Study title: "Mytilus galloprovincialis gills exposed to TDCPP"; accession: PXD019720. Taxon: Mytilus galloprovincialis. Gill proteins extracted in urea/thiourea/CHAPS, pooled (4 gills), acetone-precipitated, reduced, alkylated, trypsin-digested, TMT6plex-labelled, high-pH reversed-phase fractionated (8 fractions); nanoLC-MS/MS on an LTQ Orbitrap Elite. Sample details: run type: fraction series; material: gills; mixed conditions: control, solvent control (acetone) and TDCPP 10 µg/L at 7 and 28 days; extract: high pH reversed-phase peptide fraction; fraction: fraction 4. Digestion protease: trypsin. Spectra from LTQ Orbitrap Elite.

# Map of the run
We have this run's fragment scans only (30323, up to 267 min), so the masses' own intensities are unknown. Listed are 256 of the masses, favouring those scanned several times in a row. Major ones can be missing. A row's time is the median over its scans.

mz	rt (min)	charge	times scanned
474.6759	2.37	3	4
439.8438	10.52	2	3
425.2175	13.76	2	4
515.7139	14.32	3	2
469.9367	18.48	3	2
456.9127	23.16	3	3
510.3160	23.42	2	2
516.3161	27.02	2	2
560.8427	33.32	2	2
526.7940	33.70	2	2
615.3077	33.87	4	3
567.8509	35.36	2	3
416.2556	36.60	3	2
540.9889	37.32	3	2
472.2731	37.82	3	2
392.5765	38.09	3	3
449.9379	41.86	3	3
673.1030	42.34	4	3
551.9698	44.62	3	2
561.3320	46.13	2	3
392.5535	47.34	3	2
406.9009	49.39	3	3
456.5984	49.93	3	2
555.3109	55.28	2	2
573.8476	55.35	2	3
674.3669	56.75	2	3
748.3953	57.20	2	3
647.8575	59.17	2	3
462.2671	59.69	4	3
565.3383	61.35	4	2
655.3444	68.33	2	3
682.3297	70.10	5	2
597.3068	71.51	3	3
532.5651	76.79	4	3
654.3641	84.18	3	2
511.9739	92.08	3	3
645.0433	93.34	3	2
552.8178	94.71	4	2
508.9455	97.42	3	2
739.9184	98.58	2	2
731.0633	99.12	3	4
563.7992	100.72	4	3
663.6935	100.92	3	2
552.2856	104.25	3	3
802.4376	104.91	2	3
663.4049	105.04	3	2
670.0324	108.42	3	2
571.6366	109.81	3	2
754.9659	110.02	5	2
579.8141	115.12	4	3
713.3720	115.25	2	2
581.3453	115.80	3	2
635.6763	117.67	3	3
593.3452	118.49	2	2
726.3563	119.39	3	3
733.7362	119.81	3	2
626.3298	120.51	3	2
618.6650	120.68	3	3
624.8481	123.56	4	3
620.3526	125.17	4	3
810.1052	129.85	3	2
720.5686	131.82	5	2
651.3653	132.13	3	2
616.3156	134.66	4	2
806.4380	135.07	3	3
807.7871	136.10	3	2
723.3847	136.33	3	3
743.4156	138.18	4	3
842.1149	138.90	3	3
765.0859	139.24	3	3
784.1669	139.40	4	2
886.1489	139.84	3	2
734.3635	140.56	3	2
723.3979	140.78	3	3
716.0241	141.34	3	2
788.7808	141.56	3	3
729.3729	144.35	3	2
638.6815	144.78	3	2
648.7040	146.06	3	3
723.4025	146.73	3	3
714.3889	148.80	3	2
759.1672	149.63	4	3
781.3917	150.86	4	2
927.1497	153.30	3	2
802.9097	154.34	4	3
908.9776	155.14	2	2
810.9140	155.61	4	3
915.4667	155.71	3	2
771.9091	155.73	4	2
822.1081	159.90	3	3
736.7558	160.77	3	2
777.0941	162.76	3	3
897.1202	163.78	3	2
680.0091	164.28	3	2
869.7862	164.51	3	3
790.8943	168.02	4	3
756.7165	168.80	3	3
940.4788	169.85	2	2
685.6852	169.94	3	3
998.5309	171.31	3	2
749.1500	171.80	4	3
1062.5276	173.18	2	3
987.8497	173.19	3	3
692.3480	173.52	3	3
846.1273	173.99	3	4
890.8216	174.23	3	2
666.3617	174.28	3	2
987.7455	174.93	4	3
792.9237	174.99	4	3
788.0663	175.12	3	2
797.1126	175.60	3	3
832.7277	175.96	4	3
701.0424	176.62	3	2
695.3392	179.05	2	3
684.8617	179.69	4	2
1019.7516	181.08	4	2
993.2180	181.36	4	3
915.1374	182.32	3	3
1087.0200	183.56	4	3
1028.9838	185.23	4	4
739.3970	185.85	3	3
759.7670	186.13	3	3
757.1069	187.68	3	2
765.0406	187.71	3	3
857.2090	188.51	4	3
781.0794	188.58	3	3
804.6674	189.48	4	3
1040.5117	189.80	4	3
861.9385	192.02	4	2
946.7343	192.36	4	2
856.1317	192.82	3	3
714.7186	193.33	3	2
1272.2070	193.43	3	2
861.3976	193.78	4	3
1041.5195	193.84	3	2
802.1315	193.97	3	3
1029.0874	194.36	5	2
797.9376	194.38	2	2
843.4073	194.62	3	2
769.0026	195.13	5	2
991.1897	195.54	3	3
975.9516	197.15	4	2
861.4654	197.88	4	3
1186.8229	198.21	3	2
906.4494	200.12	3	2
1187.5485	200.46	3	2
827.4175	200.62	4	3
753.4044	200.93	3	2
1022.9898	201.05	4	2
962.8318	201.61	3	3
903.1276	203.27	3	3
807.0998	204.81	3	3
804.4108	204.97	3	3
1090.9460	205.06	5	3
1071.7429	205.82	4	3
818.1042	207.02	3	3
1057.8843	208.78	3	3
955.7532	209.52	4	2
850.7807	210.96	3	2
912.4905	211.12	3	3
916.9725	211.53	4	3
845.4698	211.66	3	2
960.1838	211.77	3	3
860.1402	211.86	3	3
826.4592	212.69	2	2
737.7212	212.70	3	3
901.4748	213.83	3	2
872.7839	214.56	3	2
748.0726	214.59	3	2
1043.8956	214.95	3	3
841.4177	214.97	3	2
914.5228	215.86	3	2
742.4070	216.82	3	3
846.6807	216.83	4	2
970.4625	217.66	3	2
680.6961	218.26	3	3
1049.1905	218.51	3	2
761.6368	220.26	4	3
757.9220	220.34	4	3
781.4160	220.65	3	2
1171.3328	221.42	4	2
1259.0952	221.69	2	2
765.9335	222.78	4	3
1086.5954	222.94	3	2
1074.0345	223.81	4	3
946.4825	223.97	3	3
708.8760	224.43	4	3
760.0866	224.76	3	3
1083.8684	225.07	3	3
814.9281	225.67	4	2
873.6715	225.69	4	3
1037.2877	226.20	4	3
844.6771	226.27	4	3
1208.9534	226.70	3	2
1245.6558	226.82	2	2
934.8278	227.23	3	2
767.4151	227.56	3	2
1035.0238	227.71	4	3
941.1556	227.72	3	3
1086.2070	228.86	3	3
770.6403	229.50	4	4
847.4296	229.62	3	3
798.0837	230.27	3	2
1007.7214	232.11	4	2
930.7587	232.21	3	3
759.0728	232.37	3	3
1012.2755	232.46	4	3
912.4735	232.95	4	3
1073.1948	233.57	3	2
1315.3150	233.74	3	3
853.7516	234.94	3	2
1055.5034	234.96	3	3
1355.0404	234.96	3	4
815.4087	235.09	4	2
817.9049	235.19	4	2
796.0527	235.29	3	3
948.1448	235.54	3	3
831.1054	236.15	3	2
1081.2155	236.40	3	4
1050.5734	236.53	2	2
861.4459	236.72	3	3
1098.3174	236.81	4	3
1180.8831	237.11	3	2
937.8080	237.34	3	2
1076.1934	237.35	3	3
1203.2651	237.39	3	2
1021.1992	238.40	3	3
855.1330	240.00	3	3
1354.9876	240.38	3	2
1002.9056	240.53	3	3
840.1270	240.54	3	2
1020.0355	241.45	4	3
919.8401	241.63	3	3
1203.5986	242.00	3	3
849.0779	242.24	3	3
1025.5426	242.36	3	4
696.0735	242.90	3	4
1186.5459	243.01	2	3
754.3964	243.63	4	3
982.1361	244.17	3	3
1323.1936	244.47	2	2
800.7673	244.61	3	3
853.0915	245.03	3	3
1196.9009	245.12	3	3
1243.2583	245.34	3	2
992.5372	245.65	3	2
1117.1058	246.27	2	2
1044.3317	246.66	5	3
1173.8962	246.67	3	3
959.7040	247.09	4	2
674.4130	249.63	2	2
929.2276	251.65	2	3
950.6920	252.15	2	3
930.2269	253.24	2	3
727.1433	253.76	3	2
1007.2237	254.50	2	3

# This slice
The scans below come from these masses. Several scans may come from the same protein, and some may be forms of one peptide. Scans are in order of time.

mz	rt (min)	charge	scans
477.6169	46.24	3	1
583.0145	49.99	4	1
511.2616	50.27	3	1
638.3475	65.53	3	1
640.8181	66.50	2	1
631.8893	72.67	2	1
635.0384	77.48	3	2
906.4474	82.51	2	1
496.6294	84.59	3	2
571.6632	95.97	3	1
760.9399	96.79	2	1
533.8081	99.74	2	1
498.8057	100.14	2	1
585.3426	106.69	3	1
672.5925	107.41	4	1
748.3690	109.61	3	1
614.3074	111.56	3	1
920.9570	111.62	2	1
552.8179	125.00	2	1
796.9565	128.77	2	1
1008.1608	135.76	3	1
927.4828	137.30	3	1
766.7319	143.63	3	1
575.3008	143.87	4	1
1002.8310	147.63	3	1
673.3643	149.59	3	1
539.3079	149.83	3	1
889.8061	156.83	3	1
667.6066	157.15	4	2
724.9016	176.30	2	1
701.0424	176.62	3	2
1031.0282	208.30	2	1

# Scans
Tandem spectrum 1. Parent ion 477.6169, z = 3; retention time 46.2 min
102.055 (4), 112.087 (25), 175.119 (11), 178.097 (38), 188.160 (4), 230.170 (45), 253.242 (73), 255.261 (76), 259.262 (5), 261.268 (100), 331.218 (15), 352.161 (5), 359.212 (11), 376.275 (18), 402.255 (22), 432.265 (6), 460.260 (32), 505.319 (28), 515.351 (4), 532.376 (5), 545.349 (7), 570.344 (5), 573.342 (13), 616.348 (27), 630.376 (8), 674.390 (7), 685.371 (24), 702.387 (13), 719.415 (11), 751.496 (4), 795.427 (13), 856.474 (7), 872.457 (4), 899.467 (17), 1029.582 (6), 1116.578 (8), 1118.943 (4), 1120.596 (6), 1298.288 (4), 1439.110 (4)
Peak identities:
- cleaved tag, 230.170
- imm R-NH3, 112.087
- b5, 685.371
- b2, 402.255
- b7, 899.467
- b1, 331.218
- y1, 175.119
- y3-NH3, 630.376
- y7, 1029.582
- b4, 570.344
- y2, 532.376
- y2-NH3, 515.351
Best hit: (tmt)-TAPADVDK(tmt)R
Confidence: almost certain, 99%
Source protein: Uncharacterized protein (MGAL_10B005399, A0A8B6FD06)

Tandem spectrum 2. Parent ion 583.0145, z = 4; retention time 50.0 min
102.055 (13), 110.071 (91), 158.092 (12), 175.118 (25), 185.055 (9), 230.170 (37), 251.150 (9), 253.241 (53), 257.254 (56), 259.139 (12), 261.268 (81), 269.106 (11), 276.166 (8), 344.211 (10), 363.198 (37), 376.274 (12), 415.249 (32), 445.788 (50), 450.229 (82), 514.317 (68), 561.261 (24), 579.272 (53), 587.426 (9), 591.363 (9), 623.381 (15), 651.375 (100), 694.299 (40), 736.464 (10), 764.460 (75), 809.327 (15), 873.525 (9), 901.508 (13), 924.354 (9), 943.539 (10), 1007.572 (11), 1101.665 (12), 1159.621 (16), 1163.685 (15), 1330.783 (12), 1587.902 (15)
Peak identities:
- b4, 651.375
- imm H, 110.071
- y4, 450.229
- b5, 764.460
- b3, 514.317
- y5, 579.272
- y6, 694.299
- cleaved tag, 230.170
- y3, 363.198
- b2, 415.249
- y1, 175.118
- y5-H2O, 561.261
- a4, 623.381
- y7, 809.327
- imm E, 102.055
- y1-NH3, 158.092
- y2-NH3, 259.139
- internal HM, 269.106
- a5, 736.464
- b1, 344.211
- y8, 924.354
- internal HI, 251.150
- y2, 276.166
Best hit: (tmt)-NAVHIHMSDGNDDDESSTR
Confidence: almost certain, 99%
Source protein: Superoxide dismutase, Cu-Zn family (MGAL_10B006249, A0A8B6H5V4)

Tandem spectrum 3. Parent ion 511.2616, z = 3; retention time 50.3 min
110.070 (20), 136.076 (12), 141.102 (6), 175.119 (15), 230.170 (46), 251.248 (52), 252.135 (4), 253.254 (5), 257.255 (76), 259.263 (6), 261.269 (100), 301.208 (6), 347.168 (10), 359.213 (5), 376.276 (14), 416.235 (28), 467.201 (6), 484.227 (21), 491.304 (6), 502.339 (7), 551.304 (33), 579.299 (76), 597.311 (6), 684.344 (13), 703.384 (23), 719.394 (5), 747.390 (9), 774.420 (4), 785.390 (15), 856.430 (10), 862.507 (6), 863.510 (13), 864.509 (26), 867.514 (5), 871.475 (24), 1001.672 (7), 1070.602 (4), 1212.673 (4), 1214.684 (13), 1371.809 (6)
Peak identities:
- b3, 579.299
- cleaved tag, 230.170
- a3, 551.304
- b2, 416.235
- y4, 484.227
- imm H, 110.070
- y7, 785.390
- y1, 175.119
- y6, 684.344
- imm Y, 136.076
- y3, 347.168
- y8, 856.430
- b5, 747.390
- y4-NH3, 467.201
- y5, 597.311
- a5, 719.394
- b1, 359.213
Best hit: (tmt)-EGYPATSIHGDR
Confidence: almost certain, 99%
Source protein: RNA helicase (MGAL_10B055358, A0A8B6C6W9)

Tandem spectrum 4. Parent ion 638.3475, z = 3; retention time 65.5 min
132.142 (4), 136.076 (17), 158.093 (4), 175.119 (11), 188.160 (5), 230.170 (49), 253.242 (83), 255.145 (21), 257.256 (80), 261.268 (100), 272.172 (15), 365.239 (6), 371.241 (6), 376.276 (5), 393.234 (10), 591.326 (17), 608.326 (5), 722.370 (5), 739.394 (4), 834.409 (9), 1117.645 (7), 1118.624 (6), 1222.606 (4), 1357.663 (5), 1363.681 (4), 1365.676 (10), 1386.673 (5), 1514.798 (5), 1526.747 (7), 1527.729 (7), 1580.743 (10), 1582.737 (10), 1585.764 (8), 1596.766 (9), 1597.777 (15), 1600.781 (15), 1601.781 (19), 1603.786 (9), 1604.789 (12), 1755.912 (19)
Peak identities:
- cleaved tag, 230.170
- y2-NH3, 255.145
- imm Y, 136.076
- y5, 591.326
- y2, 272.172
- y1, 175.119
- b1, 393.234
- y7, 834.409
- a1, 365.239
- y3, 371.241
- b3, 608.326
- b4, 722.370
- y1-NH3, 158.093
Best hit: (tmt)-YTNNK(tmt)NEGYVPR
Confidence: almost certain, 99%
Source protein: Uncharacterized protein (MGAL_10B078685, A0A8B6CQW2)

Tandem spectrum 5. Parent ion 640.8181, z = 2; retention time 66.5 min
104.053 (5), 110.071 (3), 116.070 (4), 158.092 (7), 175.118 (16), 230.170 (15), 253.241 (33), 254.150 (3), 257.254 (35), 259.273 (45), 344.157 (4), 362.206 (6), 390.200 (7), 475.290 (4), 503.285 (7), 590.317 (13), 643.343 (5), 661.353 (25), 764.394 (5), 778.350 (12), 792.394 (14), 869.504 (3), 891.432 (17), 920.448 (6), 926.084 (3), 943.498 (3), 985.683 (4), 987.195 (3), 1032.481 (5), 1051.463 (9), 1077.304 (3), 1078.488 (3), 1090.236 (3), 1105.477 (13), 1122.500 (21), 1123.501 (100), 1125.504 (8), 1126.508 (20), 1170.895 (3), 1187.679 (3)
Peak identities:
- b4, 661.353
- y8, 891.432
- y1, 175.118
- cleaved tag, 230.170
- b5, 792.394
- b3, 590.317
- y7, 778.350
- y1-NH3, 158.092
- b1, 390.200
- b2, 503.285
- a1, 362.206
- b6, 920.448
- b4-H2O, 643.343
- imm M, 104.053
- a5, 764.394
- y3-NH3, 344.157
- a2, 475.290
Best hit: (tmt)-C(cam)LSAMQGER
Confidence: almost certain, 99%
Source protein: 6-phosphogluconate dehydrogenase, decarboxylating (MGAL_10B021916, A0A8B6H4C2)

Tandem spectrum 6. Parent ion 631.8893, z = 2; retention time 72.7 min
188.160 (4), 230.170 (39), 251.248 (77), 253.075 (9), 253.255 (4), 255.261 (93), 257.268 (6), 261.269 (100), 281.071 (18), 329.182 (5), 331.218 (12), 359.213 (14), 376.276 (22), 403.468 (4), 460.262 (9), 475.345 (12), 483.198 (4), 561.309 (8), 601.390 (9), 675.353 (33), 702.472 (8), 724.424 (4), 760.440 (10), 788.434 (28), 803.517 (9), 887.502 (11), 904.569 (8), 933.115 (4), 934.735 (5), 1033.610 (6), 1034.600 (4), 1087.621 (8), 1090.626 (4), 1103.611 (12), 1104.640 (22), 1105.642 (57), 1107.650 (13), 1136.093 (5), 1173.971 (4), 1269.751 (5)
Peak identities:
- cleaved tag, 230.170
- b4, 675.353
- b5, 788.434
- y1, 376.276
- b1, 359.213
- y2, 475.345
- a1, 331.218
- b6, 887.502
- a5, 760.440
- y5, 803.517
- b2, 460.262
- b3, 561.309
- y4, 702.472
- y6, 904.569
- internal TNI, 329.182
Best hit: (tmt)-ETTNIVK(tmt)
Confidence: almost certain, 98%
Source protein: Uncharacterized protein (MGAL_10B005399, A0A8B6FD06)

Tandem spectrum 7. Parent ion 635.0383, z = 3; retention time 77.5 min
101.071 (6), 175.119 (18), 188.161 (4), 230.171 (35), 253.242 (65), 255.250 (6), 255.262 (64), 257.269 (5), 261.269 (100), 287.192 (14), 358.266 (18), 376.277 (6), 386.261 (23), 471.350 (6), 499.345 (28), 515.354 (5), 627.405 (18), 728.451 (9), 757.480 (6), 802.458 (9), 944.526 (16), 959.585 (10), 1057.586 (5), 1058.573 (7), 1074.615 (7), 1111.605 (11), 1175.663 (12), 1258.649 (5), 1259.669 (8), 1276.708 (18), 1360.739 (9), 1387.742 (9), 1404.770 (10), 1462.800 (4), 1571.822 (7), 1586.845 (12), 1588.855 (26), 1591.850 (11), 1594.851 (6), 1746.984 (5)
Peak identities:
- cleaved tag, 230.171
- b3, 499.345
- b2, 386.261
- y1, 175.119
- b4, 627.405
- a2, 358.266
- y9, 1276.708
- b7, 944.526
- b1, 287.192
- y8, 1175.663
- b9-H2O, 1111.605
- y10, 1404.770
- y6, 959.585
- y10-NH3, 1387.742
- b5, 728.451
- y7, 1074.615
- b8, 1058.573
- imm Q, 101.071
- a3, 471.350
- y4-NH3, 757.480
- y2-NH3, 515.354
- b10, 1258.649
- y7-NH3, 1057.586
Best hit: (tmt)-GVIQTTDNAEIK(tmt)R
Confidence: almost certain, 99%
Source protein: Gasdermin pore forming domain-containing protein (MGAL_10B018591, A0A8B6CLD1)

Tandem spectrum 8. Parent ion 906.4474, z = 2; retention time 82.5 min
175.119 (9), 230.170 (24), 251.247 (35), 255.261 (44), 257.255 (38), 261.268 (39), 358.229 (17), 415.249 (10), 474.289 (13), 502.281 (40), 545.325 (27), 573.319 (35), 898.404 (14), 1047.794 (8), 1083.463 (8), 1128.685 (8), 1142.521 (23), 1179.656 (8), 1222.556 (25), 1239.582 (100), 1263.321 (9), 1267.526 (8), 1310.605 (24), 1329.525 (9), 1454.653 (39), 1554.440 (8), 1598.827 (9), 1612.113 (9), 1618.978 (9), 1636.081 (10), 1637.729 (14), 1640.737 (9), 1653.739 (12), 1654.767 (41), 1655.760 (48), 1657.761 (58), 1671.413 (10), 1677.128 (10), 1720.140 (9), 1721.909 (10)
Peak identities:
- y13, 1239.582
- b3, 502.281
- y16, 1454.653
- b4, 573.319
- a4, 545.325
- y13-NH3, 1222.556
- cleaved tag, 230.170
- y14, 1310.605
- y12, 1142.521
- b1, 358.229
- y10, 898.404
- a3, 474.289
- b2, 415.249
- y1, 175.119
Best hit: (tmt)-QGSAPPFSGGYAGGSSR
Confidence: highly likely, 90%
Source protein: RNA helicase (MGAL_10B055358, A0A8B6C6W9)

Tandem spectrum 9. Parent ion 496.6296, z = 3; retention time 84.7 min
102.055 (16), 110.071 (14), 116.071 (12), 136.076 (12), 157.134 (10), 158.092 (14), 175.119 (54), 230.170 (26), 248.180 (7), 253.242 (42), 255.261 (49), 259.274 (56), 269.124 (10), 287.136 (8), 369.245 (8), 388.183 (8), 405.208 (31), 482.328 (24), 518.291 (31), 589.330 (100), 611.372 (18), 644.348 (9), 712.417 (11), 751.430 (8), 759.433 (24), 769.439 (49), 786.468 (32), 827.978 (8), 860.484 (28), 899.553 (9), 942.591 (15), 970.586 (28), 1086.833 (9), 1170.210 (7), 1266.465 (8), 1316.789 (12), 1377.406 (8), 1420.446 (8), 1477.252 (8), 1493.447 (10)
Peak identities:
- y5, 589.330
- y1, 175.119
- b5-NH3, 769.439
- b5, 786.468
- y4, 518.291
- y3, 405.208
- b7, 970.586
- y8, 860.484
- cleaved tag, 230.170
- y7, 759.433
- b2-NH3, 482.328
- b3-NH3, 611.372
- imm E, 102.055
- a7, 942.591
- y1-NH3, 158.092
- b4-NH3, 712.417
- b6, 899.553
- y3-NH3, 388.183
- y2-NH3, 287.136
Best hit: (tmt)-RLETGIALTER
Confidence: almost certain, 99%
Source protein: A-kinase anchor protein 14 (MGAL_10B037003, A0A8B6G407)

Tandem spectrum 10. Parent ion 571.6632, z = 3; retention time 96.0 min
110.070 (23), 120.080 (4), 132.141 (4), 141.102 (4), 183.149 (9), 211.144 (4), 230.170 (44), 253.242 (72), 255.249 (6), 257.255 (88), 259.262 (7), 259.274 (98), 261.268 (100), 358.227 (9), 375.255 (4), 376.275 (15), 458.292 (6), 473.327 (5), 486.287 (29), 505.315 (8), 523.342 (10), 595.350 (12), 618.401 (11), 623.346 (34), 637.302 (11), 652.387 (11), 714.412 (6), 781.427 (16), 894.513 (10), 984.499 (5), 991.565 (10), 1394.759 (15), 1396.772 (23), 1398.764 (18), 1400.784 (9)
Peak identities:
- cleaved tag, 230.170
- b3, 623.346
- b2, 486.287
- imm H, 110.070
- y4, 781.427
- y1, 376.275
- a3, 595.350
- y3, 652.387
- y2, 523.342
- y6, 991.565
- y5, 894.513
- b1, 358.227
- a2, 458.292
- imm F, 120.080
Best hit: (tmt)-QQHVPLEEFK(tmt)
Confidence: almost certain, 99%
Source protein: SGNH hydrolase-type esterase domain-containing protein (MGAL_10B078216, A0A8B6DEM6)

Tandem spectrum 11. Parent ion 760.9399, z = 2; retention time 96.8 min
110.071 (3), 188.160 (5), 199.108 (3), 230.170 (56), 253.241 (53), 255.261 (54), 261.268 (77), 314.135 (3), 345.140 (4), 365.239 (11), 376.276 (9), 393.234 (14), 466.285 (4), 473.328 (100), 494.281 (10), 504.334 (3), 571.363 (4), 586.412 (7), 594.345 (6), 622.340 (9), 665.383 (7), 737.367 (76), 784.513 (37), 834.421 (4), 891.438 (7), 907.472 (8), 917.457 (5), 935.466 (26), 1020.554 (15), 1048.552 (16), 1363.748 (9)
Peak identities:
- y2, 473.328
- b4, 737.367
- cleaved tag, 230.170
- y5, 784.513
- b6, 935.466
- b7, 1048.552
- a7, 1020.554
- b1, 393.234
- a1, 365.239
- b2, 494.281
- b3, 622.340
- y1, 376.276
- a6, 907.472
- y3, 586.412
- a3, 594.345
- b6-H2O, 917.457
- a2, 466.285
- b5, 834.421
- internal TQD, 345.140
- internal PT, 199.108
- internal DPT, 314.135
Best hit: (tmt)-YTQDPTIPK(tmt)
Confidence: almost certain, 99%
Source protein: Uncharacterized protein (MGAL_10B078685, A0A8B6CQW2)

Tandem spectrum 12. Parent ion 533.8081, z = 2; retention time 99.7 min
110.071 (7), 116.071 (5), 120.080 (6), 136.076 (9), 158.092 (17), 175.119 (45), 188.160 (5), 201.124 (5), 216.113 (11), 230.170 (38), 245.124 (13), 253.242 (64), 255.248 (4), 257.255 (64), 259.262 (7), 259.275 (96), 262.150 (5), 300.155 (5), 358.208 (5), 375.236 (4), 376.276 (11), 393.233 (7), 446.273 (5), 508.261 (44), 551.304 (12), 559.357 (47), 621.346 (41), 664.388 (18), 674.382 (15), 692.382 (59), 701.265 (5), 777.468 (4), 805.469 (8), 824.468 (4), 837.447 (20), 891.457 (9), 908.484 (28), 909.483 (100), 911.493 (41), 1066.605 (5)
Peak identities:
- b4, 692.382
- y5, 559.357
- y1, 175.119
- b2, 508.261
- b3, 621.346
- cleaved tag, 230.170
- a4, 664.388
- y1-NH3, 158.092
- y6, 674.382
- y2-NH3, 245.124
- imm Y, 136.076
- b5, 805.469
- b1, 393.233
- precursor, 1066.605
- y4, 446.273
- internal DLA, 300.155
- y2, 262.150
- y3-NH3, 358.208
- a5, 777.468
- y3, 375.236
Best hit: (tmt)-YDLALSR
Confidence: almost certain, 99%
Source protein: Uncharacterized protein (MGAL_10B005902, A0A8B6GYD3)

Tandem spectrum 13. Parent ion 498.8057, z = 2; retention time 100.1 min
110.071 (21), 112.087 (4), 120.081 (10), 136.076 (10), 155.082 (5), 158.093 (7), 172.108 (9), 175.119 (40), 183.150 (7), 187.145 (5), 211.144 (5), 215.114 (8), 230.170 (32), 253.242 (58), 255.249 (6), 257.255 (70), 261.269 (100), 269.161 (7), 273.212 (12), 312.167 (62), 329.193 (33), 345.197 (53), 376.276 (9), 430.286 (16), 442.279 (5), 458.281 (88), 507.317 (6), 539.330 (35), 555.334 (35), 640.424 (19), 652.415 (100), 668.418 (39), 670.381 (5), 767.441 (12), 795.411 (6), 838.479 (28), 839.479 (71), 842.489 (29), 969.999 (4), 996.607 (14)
Peak identities:
- y6, 652.415
- b2, 458.281
- y3-NH3, 312.167
- b1, 345.197
- y1, 175.119
- b4, 668.418
- b3, 555.334
- y5, 539.330
- y3, 329.193
- cleaved tag, 230.170
- a4, 640.424
- a2, 430.286
- precursor, 996.607
- y2-NH3, 215.114
- internal LP-CO, 183.150
- y1-NH3, 158.093
- internal LP, 211.144
- internal PG, 155.082
- y4, 442.279
- imm R-NH3, 112.087
Best hit: (tmt)-DLPIPGR
Confidence: highly likely, 95%
Source protein: Glutamate synthase (NADPH/NADH) (MGAL_10B036620, A0A8B6CAD4)

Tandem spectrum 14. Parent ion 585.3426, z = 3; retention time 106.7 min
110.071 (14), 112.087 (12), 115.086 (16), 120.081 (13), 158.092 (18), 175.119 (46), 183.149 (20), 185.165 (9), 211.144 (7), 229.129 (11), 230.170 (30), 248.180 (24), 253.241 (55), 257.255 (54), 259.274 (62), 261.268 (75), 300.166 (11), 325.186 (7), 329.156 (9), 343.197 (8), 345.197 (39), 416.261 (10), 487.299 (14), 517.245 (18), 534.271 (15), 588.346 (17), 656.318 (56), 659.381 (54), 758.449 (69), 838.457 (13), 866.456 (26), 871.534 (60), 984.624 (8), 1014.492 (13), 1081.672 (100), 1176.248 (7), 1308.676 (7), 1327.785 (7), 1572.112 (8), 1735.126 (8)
Peak identities:
- y11, 1081.672
- y8, 758.449
- y9, 871.534
- b4-NH3, 656.318
- y7, 659.381
- y1, 175.119
- b1, 345.197
- cleaved tag, 230.170
- b6-NH3, 866.456
- internal PI-CO, 183.149
- b3, 517.245
- y1-NH3, 158.092
- y6, 588.346
- y5, 487.299
- imm R-NH3, 112.087
- y3-NH3, 300.166
- y2-NH3, 229.129
- y4, 416.261
- internal GDR, 329.156
- y10, 984.624
- internal VATA, 343.197
- internal PI, 211.144
Best hit: (tmt)-N(deam)GDRPIIVATAVAAR
Confidence: highly likely, 90%
Source protein: RNA helicase (MGAL_10B055358, A0A8B6C6W9)

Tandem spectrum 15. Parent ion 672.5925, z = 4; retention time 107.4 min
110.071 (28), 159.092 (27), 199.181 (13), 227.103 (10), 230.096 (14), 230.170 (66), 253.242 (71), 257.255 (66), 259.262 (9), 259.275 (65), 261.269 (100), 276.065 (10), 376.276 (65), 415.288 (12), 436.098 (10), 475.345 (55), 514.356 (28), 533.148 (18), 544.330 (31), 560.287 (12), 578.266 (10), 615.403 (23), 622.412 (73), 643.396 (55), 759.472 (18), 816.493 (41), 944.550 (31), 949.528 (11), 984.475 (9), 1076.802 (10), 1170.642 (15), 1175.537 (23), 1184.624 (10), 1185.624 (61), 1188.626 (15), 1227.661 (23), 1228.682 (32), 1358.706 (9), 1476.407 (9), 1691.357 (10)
Peak identities:
- y3, 622.412
- cleaved tag, 230.170
- y1, 376.276
- y2, 475.345
- b4, 643.396
- y5, 816.493
- internal GK(tmt)E, 544.330
- y7, 944.550
- b3, 514.356
- imm H, 110.071
- imm W, 159.092
- b8, 1175.537
- a4, 615.403
- y10, 1227.661
- internal PC(cam)C(cam)D, 533.148
- y4, 759.472
- y9, 1170.642
- internal GK(tmt), 415.288
- internal C(cam)C(cam)D, 436.098
- internal C(cam)D, 276.065
- internal EP, 227.103
Best hit: VGK(tmt)EPC(cam)C(cam)DWVGPEGAGHFVK(tmt)
Confidence: almost certain, 99%
Source protein: 6-phosphogluconate dehydrogenase, decarboxylating (MGAL_10B021916, A0A8B6H4C2)

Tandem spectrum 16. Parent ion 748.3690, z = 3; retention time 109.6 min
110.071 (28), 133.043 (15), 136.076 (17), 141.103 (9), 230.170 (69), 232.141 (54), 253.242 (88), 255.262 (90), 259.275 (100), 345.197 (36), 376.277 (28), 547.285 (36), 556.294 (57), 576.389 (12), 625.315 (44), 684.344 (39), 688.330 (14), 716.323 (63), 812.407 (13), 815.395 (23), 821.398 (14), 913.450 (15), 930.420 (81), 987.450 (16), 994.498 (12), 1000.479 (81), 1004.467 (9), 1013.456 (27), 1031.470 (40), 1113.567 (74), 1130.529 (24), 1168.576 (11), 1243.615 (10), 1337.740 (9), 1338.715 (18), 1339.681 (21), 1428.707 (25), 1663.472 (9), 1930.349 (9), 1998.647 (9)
Peak identities:
- b6, 930.420
- y9, 1000.479
- y10, 1113.567
- cleaved tag, 230.170
- b4, 716.323
- b3, 556.294
- y2, 232.141
- b7, 1031.470
- y6, 684.344
- b1, 345.197
- y5, 547.285
- imm H, 110.071
- b7-H2O, 1013.456
- y13, 1428.707
- b8, 1130.529
- b5, 815.395
- y8, 913.450
- imm C(cam), 133.043
- a4, 688.330
- y7, 812.407
- b9, 1243.615
Best hit: (tmt)-DPNC(cam)VDTVLSTQHSIDGR
Confidence: almost certain, 99%
Source protein: RNA-binding protein Musashi (MGAL_10B043474, A0A8B6D2S3)

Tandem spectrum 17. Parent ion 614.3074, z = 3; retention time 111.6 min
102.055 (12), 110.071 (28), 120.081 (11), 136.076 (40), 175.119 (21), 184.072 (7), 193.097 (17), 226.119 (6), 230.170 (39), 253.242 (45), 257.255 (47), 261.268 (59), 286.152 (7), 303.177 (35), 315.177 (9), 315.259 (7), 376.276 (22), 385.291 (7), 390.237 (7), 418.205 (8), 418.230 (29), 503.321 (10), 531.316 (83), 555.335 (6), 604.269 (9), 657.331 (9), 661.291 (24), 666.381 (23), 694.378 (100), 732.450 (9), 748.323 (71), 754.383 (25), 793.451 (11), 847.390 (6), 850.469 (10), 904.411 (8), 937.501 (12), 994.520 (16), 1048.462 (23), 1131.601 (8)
Peak identities:
- b4, 694.378
- b3, 531.316
- y8, 748.323
- imm Y, 136.076
- cleaved tag, 230.170
- y3, 303.177
- b2, 418.230
- y7, 661.291
- a4, 666.381
- y12, 1048.462
- y1, 175.119
- b8, 994.520
- b7, 937.501
- imm E, 102.055
- b5, 793.451
- a3, 503.321
- b6, 850.469
- y6, 604.269
- y4, 418.205
- y10, 904.411
- a2, 390.237
- y3-NH3, 286.152
- y9, 847.390
Best hit: (tmt)-GMLYVGSGVSGGEDGAR
Confidence: almost certain, 99%
Source protein: 6-phosphogluconate dehydrogenase, decarboxylating (MGAL_10B021916, A0A8B6H4C2)

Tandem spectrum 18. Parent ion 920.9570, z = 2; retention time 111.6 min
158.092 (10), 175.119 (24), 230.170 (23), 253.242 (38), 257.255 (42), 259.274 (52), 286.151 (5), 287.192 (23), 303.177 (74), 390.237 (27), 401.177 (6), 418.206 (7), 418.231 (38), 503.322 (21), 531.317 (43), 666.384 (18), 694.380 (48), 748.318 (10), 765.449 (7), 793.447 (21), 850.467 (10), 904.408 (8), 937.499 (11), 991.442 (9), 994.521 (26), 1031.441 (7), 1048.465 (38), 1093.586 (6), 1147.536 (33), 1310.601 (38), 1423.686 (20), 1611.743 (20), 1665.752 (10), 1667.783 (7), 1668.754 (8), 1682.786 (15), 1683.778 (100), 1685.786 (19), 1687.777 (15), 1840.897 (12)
Same neutral mass as scan 17, in a different charge state and at about the same time. The peaks in common include scan 17's b7, b8, y1, y3, y4, y8, y10 and y12.
Peak identities:
- y3, 303.177
- b4, 694.380
- b3, 531.317
- b2, 418.231
- y12, 1048.465
- y14, 1310.601
- y13, 1147.536
- a2, 390.237
- b8, 994.521
- y1, 175.119
- cleaved tag, 230.170
- b1, 287.192
- b5, 793.447
- a3, 503.322
- a4, 666.384
- precursor, 1840.897
- b7, 937.499
- b6, 850.467
- y1-NH3, 158.092
- y8, 748.318
- y11, 991.442
- y10, 904.408
- a5, 765.449
- y4, 418.206
- y12-NH3, 1031.441
- b9, 1093.586
- y4-NH3, 401.177
- y3-NH3, 286.151
Best hit: (tmt)-GMLYVGSGVSGGEDGAR
Confidence: almost certain, 99%
Source protein: 6-phosphogluconate dehydrogenase, decarboxylating (MGAL_10B021916, A0A8B6H4C2)

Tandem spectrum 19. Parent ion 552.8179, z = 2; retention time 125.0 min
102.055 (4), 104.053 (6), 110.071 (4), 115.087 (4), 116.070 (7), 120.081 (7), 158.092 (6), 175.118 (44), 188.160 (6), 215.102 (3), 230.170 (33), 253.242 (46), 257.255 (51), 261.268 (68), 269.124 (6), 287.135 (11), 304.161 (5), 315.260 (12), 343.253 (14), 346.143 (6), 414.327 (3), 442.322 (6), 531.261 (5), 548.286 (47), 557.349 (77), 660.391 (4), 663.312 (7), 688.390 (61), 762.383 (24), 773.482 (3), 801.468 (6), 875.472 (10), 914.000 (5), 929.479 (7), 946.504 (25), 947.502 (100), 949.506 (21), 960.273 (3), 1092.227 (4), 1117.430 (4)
Peak identities:
- b3, 557.349
- b4, 688.390
- y4, 548.286
- y1, 175.118
- cleaved tag, 230.170
- y6, 762.383
- b1, 343.253
- a1, 315.260
- y2-NH3, 287.135
- y5, 663.312
- y1-NH3, 158.092
- b5, 801.468
- internal VDM, 346.143
- b2, 442.322
- imm M, 104.053
- y4-NH3, 531.261
- y2, 304.161
- imm E, 102.055
- a4, 660.391
- a5, 773.482
- a2, 414.327
- internal VD, 215.102
Best hit: (tmt)-LVDMIER
Confidence: almost certain, 99%
Source protein: RNA helicase (MGAL_10B055358, A0A8B6C6W9)

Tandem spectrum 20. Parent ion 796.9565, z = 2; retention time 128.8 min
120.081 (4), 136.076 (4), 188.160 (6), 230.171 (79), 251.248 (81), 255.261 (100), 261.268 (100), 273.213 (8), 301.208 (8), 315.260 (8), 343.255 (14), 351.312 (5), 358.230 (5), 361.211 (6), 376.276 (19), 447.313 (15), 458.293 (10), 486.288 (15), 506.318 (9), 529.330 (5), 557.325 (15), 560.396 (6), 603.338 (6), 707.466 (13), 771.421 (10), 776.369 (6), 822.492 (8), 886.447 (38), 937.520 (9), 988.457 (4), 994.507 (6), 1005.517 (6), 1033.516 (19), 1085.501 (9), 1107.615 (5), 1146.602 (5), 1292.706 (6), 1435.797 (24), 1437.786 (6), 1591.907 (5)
Peak identities:
- cleaved tag, 230.171
- b7, 886.447
- b8, 1033.516
- y1, 376.276
- b4, 557.325
- b3, 486.288
- y2, 447.313
- y4, 707.466
- b6, 771.421
- a3, 458.293
- y6, 937.520
- b1, 301.208
- a1, 273.213
- y5, 822.492
- a8, 1005.517
- y10, 1292.706
- y3, 560.396
- a4, 529.330
- b9, 1146.602
- b2, 358.230
- imm F, 120.081
Best hit: (tmt)-AGQAVDDFIAK(tmt)
Confidence: almost certain, 99%
Source protein: 6-phosphogluconate dehydrogenase, decarboxylating (MGAL_10B021916, A0A8B6H4C2)

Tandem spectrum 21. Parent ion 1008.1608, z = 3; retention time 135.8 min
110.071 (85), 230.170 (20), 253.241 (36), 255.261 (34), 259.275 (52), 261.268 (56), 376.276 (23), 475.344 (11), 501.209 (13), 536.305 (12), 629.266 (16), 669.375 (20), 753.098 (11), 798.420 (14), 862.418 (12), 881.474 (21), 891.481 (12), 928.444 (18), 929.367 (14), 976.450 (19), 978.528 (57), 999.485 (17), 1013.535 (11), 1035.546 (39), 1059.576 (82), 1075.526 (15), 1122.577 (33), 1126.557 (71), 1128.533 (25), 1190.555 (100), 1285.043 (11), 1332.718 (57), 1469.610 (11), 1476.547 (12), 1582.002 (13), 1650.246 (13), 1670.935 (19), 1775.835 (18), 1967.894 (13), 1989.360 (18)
Peak identities:
- b8, 1190.555
- imm H, 110.071
- b8-CH4SO, 1126.557
- y6, 978.528
- y10, 1332.718
- y7, 1035.546
- y8, 1122.577
- y1, 376.276
- y5, 881.474
- cleaved tag, 230.170
- b4-CH4SO, 669.375
- b7, 1075.526
- b5-CH4SO, 798.420
- internal HEYA, 501.209
- y2, 536.305
- b5, 862.418
Best hit: (tmt)-QM(ox)LDENVDHEYAPISGPPTFC(cam)K(tmt)
Confidence: almost certain, 99%
Source protein: Aspartate aminotransferase (MGAL_10B071831, A0A8B6G9A0)

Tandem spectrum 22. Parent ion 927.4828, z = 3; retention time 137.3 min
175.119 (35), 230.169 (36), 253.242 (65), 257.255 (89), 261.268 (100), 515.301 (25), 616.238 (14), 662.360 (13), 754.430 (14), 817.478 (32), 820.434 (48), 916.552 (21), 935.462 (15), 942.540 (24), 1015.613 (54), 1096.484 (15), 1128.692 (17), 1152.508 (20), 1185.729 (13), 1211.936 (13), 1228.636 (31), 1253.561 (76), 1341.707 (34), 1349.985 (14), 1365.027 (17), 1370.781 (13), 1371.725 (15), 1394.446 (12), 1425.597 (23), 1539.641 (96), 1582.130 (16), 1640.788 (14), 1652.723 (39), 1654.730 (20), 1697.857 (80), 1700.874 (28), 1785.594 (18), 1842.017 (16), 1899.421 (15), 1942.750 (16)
Peak identities:
- y15, 1539.641
- y11, 1253.561
- b5, 1015.613
- y7, 820.434
- y16, 1652.723
- cleaved tag, 230.169
- y1, 175.119
- b3, 817.478
- y13, 1425.597
- b4, 916.552
- y10, 1152.508
- b6, 1128.692
- y8, 935.462
Best hit: (tmt)-DK(tmt)DVVIIGGGDTGC(cam)DC(cam)IATSLR
Confidence: almost certain, 99%
Source protein: Glutamate synthase (NADPH/NADH) (MGAL_10B036620, A0A8B6CAD4)

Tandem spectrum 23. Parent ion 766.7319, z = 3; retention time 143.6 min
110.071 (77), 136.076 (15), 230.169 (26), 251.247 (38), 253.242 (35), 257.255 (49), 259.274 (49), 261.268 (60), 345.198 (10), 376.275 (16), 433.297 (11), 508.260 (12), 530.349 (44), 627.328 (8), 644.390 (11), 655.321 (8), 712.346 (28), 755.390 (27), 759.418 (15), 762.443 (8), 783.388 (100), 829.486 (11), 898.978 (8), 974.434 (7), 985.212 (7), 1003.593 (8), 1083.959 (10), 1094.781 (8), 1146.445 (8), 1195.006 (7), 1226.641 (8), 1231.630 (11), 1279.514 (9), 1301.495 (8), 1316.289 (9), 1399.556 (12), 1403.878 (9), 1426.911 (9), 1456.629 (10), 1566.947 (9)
Peak identities:
- b5, 783.388
- imm H, 110.071
- y3, 530.349
- b4, 712.346
- a5, 755.390
- cleaved tag, 230.169
- y1, 376.275
- y5, 759.418
- imm Y, 136.076
- b2, 508.260
- y2, 433.297
- y4, 644.390
- b1, 345.198
- b3, 655.321
- a3, 627.328
Best hit: (tmt)-DYFGAHTYELLDNPGK(tmt)
Confidence: almost certain, 99%
Source protein: 6-phosphogluconate dehydrogenase, decarboxylating (MGAL_10B021916, A0A8B6H4C2)

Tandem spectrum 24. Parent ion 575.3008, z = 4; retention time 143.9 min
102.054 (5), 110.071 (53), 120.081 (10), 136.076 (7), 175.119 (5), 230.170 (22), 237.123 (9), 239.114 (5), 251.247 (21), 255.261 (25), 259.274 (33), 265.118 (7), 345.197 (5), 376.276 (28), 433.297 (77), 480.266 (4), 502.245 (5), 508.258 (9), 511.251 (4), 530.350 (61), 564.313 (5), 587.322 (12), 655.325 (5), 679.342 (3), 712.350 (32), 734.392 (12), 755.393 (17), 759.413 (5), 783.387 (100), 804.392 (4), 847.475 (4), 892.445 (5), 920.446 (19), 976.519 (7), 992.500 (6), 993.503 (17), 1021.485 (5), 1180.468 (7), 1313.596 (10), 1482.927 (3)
Same neutral mass as scan 23, in a different charge state and at about the same time. Shared peaks include that scan's b2, b3, b4, b5, y1, y2, y3 and y5.
Peak identities:
- b5, 783.387
- y2, 433.297
- y3, 530.350
- imm H, 110.071
- b4, 712.350
- y1, 376.276
- cleaved tag, 230.170
- b6, 920.446
- a5, 755.393
- a7, 993.503
- b9, 1313.596
- imm F, 120.081
- b2, 508.258
- internal TY-CO, 237.123
- imm Y, 136.076
- internal TY, 265.118
- b7, 1021.485
- y5, 759.413
- b7-H2O 2+, 502.245
- b3, 655.325
- imm E, 102.054
- internal HT, 239.114
- b1, 345.197
- a6, 892.445
- b7 2+, 511.251
- a2, 480.266
Best hit: (tmt)-DYFGAHTYELLDNPGK(tmt)
Confidence: almost certain, 99%
Source protein: 6-phosphogluconate dehydrogenase, decarboxylating (MGAL_10B021916, A0A8B6H4C2)

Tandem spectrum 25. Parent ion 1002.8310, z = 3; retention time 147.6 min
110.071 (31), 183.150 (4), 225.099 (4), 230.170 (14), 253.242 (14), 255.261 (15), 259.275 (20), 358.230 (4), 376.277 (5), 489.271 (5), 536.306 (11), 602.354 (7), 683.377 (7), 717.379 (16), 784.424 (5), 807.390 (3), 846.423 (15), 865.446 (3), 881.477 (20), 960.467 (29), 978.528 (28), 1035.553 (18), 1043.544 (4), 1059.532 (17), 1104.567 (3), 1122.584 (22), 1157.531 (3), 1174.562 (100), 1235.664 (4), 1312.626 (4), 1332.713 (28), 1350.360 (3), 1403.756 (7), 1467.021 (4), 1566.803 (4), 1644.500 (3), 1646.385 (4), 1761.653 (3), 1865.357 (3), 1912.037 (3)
Compared with scan 21, this peptide measures about 15.99 Da lighter. Recurring here: scan 21's y1, y2, y5, y6, y7, y8 and y10. Moved by the same mass: that scan's b5 to 846.423, b7 to 1059.532, b8 to 1174.562.
Peak identities:
- b8, 1174.562
- imm H, 110.071
- b6, 960.467
- y6, 978.528
- y10, 1332.713
- y8, 1122.584
- y5, 881.477
- y7, 1035.553
- b7, 1059.532
- b4, 717.379
- b5, 846.423
- cleaved tag, 230.170
- y2, 536.306
- b3, 602.354
- y11, 1403.756
- y3, 683.377
- y1, 376.277
- y4, 784.424
- b2, 489.271
- b1, 358.230
- y9, 1235.664
- y12, 1566.803
- b8-NH3, 1157.531
- y8-H2O, 1104.567
Best hit: (tmt)-QMLDENVDHEYAPISGPPTFC(cam)K(tmt)
Confidence: almost certain, 99%
Source protein: Aspartate aminotransferase (MGAL_10B071831, A0A8B6G9A0)

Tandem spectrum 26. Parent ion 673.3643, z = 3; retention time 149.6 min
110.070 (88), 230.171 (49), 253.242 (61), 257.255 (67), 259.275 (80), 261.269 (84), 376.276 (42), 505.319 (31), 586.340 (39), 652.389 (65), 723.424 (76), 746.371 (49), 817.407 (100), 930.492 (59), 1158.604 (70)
Peak identities:
- b5, 817.407
- imm H, 110.070
- y4, 723.424
- b8, 1158.604
- y3, 652.389
- b6, 930.492
- cleaved tag, 230.171
- b4, 746.371
- y1, 376.276
- b3, 586.340
- y2, 505.319
Best hit: (tmt)-NIEC(cam)AIIDHAFEK(tmt)
Confidence: almost certain, 99%
Source protein: Glutamate synthase (NADPH/NADH) (MGAL_10B036620, A0A8B6CAD4)

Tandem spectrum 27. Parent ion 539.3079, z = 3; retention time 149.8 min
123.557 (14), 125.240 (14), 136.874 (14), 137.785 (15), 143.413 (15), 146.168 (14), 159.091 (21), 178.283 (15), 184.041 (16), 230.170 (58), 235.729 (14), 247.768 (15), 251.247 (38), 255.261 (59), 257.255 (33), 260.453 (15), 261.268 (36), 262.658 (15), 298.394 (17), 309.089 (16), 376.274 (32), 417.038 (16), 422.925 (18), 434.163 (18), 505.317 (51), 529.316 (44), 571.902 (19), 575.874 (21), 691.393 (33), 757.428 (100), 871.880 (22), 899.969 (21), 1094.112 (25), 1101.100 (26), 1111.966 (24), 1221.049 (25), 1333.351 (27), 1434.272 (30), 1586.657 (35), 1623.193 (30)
Peak identities:
- b5, 757.428
- cleaved tag, 230.170
- y2, 505.317
- b3, 529.316
- y3, 691.393
- y1, 376.274
- imm W, 159.091
Best hit: (tmt)-EGLLDPAWEK(tmt)
Confidence: more likely than not, 80%
Source protein: Calponin-homology (CH) domain-containing protein (MGAL_10B042695, A0A8B6EA34), if the peptide is right

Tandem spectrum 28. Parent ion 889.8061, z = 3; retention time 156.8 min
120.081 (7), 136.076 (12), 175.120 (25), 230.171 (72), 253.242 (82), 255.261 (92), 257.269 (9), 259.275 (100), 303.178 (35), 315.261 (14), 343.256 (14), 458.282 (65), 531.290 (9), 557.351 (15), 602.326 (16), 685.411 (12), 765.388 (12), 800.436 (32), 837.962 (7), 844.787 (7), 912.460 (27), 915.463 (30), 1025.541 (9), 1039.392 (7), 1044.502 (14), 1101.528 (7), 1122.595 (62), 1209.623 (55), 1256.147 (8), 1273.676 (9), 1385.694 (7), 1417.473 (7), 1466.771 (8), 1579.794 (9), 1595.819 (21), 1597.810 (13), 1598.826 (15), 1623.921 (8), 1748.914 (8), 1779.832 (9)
Peak identities:
- cleaved tag, 230.171
- b2, 458.282
- y9, 1122.595
- y10, 1209.623
- y2, 303.178
- b5, 800.436
- b6, 915.463
- y7, 912.460
- y1, 175.120
- y5, 602.326
- b3, 557.351
- a1, 315.261
- b1, 343.256
- b7, 1044.502
- b4, 685.411
- y6, 765.388
- imm Y, 136.076
- y4, 531.290
- y8, 1025.541
- y12, 1623.921
- imm F, 120.081
- b8, 1101.528
Best hit: (tmt)-LDVQDDEGK(tmt)SPLFYAVEQR
Confidence: almost certain, 99%
Source protein: Uncharacterized protein (MGAL_10B005399, A0A8B6FD06)

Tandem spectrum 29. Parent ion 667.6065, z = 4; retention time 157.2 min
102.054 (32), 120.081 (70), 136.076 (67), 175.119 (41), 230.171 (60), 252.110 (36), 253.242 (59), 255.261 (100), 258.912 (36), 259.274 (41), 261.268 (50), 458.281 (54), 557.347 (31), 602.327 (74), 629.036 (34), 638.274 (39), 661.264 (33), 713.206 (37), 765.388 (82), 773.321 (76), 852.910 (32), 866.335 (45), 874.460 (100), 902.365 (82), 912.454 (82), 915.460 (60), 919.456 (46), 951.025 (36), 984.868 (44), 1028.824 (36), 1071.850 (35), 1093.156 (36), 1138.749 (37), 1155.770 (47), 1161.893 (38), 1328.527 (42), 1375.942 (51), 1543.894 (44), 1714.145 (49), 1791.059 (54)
The same neutral mass as scan 28, in a different charge state and at about the same time. Shared peaks include that scan's b2, b3, b6, y1, y5, y6 and y7.
Peak identities:
- y6, 765.388
- y7, 912.454
- y5, 602.327
- imm F, 120.081
- imm Y, 136.076
- b6, 915.460
- cleaved tag, 230.171
- b2, 458.281
- y1, 175.119
- imm E, 102.054
- b3, 557.347
Best hit: (tmt)-LDVQDDEGK(tmt)SPLFYAVEQR
Confidence: highly likely, 90%
Source protein: Uncharacterized protein (MGAL_10B005399, A0A8B6FD06)

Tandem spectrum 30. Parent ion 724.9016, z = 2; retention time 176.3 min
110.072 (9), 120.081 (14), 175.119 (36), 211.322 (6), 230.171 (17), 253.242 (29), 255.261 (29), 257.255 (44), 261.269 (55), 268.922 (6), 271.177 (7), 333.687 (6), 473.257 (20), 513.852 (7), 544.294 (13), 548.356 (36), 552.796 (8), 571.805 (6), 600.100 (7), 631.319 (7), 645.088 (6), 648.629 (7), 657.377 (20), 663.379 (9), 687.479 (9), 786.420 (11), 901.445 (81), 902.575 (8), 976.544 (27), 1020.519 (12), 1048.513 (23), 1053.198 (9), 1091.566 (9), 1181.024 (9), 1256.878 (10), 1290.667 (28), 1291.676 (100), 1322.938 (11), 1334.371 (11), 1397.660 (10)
Peak identities:
- b7, 901.445
- y1, 175.119
- y4, 548.356
- y8, 976.544
- b8, 1048.513
- b5, 657.377
- b3, 473.257
- cleaved tag, 230.171
- imm F, 120.081
- b4, 544.294
- a8, 1020.519
- b6, 786.420
- y9, 1091.566
- y5, 663.379
- y2-NH3, 271.177
Best hit: (tmt)-GADALEDFLIR
Confidence: almost certain, 99%
Source protein: RNA helicase (MGAL_10B055358, A0A8B6C6W9)

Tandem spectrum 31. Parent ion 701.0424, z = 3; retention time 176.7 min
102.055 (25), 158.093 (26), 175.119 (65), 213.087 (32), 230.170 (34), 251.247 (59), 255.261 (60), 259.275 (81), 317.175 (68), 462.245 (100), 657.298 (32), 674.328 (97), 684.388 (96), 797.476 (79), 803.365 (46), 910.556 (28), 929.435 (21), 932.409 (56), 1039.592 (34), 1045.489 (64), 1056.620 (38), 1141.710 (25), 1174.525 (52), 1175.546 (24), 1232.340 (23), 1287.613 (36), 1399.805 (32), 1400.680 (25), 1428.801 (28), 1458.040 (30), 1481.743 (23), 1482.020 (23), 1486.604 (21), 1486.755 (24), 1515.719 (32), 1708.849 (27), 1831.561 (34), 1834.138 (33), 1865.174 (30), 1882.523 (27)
Peak identities:
- y3, 462.245
- y5, 674.328
- b4-NH3, 684.388
- b5-NH3, 797.476
- y1, 175.119
- y8, 1045.489
- y7, 932.409
- y9, 1174.525
- y6, 803.365
- b7, 1056.620
- y10, 1287.613
- cleaved tag, 230.170
- b7-NH3, 1039.592
- y12, 1515.719
- internal PD, 213.087
- y5-NH3, 657.298
- b6-NH3, 910.556
- y1-NH3, 158.093
- y11, 1400.680
- imm E, 102.055
Best hit: (tmt)-SIRDLLEIEEPDWTR
Confidence: almost certain, 99%
Source protein: SAM domain-containing protein (MGAL_10B090261, A0A8B6E3H3)

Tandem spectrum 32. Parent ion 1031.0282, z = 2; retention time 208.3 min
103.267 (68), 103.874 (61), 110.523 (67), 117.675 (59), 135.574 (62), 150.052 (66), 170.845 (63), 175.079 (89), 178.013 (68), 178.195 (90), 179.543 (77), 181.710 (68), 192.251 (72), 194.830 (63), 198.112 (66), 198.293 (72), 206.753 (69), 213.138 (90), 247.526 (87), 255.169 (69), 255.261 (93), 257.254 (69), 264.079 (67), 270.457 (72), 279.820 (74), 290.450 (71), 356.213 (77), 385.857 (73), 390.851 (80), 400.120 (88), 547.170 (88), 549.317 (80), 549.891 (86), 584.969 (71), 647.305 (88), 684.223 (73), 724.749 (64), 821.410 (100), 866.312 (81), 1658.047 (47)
Peak identities: no assignments
Best hit: unknown

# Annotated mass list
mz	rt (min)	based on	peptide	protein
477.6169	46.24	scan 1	(tmt)-TAPADVDK(tmt)R	Uncharacterized protein (A0A8B6FD06)
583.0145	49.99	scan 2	(tmt)-NAVHIHMSDGNDDDESSTR	Superoxide dismutase, Cu-Zn family (A0A8B6H5V4)
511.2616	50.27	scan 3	(tmt)-EGYPATSIHGDR	RNA helicase (A0A8B6C6W9)
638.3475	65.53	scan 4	(tmt)-YTNNK(tmt)NEGYVPR	Uncharacterized protein (A0A8B6CQW2)
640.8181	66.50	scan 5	(tmt)-C(cam)LSAMQGER	6-phosphogluconate dehydrogenase, decarboxylating (A0A8B6H4C2)
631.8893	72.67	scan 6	(tmt)-ETTNIVK(tmt)	Uncharacterized protein (A0A8B6FD06)
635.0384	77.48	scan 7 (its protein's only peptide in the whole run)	(tmt)-GVIQTTDNAEIK(tmt)R	Gasdermin pore forming domain-containing protein (A0A8B6CLD1) (rests on one peptide)
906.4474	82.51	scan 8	(tmt)-QGSAPPFSGGYAGGSSR	RNA helicase (A0A8B6C6W9)
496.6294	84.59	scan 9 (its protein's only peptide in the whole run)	(tmt)-RLETGIALTER	A-kinase anchor protein 14 (A0A8B6G407) (rests on one peptide)
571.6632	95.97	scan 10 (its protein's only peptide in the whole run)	(tmt)-QQHVPLEEFK(tmt)	SGNH hydrolase-type esterase domain-containing protein (A0A8B6DEM6) (rests on one peptide)
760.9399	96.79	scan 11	(tmt)-YTQDPTIPK(tmt)	Uncharacterized protein (A0A8B6CQW2)
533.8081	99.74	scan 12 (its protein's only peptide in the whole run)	(tmt)-YDLALSR	Uncharacterized protein (A0A8B6GYD3) (rests on one peptide)
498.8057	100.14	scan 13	(tmt)-DLPIPGR	Glutamate synthase (NADPH/NADH) (A0A8B6CAD4)
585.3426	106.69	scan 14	(tmt)-N(deam)GDRPIIVATAVAAR	RNA helicase (A0A8B6C6W9)
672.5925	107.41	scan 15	VGK(tmt)EPC(cam)C(cam)DWVGPEGAGHFVK(tmt)	6-phosphogluconate dehydrogenase, decarboxylating (A0A8B6H4C2)
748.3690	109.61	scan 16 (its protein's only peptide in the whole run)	(tmt)-DPNC(cam)VDTVLSTQHSIDGR	RNA-binding protein Musashi (A0A8B6D2S3) (rests on one peptide)
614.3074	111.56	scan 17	(tmt)-GMLYVGSGVSGGEDGAR	6-phosphogluconate dehydrogenase, decarboxylating (A0A8B6H4C2)
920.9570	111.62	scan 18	(tmt)-GMLYVGSGVSGGEDGAR	6-phosphogluconate dehydrogenase, decarboxylating (A0A8B6H4C2)
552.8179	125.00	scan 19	(tmt)-LVDMIER	RNA helicase (A0A8B6C6W9)
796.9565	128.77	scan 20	(tmt)-AGQAVDDFIAK(tmt)	6-phosphogluconate dehydrogenase, decarboxylating (A0A8B6H4C2)
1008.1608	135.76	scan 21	(tmt)-QM(ox)LDENVDHEYAPISGPPTFC(cam)K(tmt)	Aspartate aminotransferase (A0A8B6G9A0)
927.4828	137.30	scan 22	(tmt)-DK(tmt)DVVIIGGGDTGC(cam)DC(cam)IATSLR	Glutamate synthase (NADPH/NADH) (A0A8B6CAD4)
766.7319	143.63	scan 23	(tmt)-DYFGAHTYELLDNPGK(tmt)	6-phosphogluconate dehydrogenase, decarboxylating (A0A8B6H4C2)
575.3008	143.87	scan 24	(tmt)-DYFGAHTYELLDNPGK(tmt)	6-phosphogluconate dehydrogenase, decarboxylating (A0A8B6H4C2)
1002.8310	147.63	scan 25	(tmt)-QMLDENVDHEYAPISGPPTFC(cam)K(tmt)	Aspartate aminotransferase (A0A8B6G9A0)
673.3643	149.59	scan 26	(tmt)-NIEC(cam)AIIDHAFEK(tmt)	Glutamate synthase (NADPH/NADH) (A0A8B6CAD4)
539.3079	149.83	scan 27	(tmt)-EGLLDPAWEK(tmt) (uncertain)	Calponin-homology (CH) domain-containing protein (A0A8B6EA34), if the peptide is right
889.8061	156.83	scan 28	(tmt)-LDVQDDEGK(tmt)SPLFYAVEQR	Uncharacterized protein (A0A8B6FD06)
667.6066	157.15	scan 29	(tmt)-LDVQDDEGK(tmt)SPLFYAVEQR	Uncharacterized protein (A0A8B6FD06)
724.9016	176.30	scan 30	(tmt)-GADALEDFLIR	RNA helicase (A0A8B6C6W9)
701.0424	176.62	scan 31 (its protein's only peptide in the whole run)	(tmt)-SIRDLLEIEEPDWTR	SAM domain-containing protein (A0A8B6E3H3) (rests on one peptide)
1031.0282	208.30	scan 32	unknown	-

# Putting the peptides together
- Scans 1, 6, 28 and 29: 3 peptides of Uncharacterized protein (MGAL_10B005399, A0A8B6FD06). These scans cover residues 108-116, 391-409 and 510-516 of its 596 residues.
- Scans 3, 8, 14, 19 and 30: 5 peptides of RNA helicase (MGAL_10B055358, A0A8B6C6W9). These scans cover residues 205-221, 493-499, 620-642 and 656-670 of its 820 residues.
- Scans 4 and 11: 2 peptides of Uncharacterized protein (MGAL_10B078685, A0A8B6CQW2). These scans cover residues 36-44 and 103-114 of its 161 residues.
- Scans 5, 15, 17, 18, 20, 23 and 24: 5 peptides of 6-phosphogluconate dehydrogenase, decarboxylating (MGAL_10B021916, A0A8B6H4C2). These scans cover residues 128-138, 167-183, 211-230, 335-343 and 494-509 of its 529 residues.
- Scans 13, 22 and 26: 3 peptides of Glutamate synthase (NADPH/NADH) (MGAL_10B036620, A0A8B6CAD4). These scans cover residues 372-384, 497-503 and 536-557 of its 749 residues.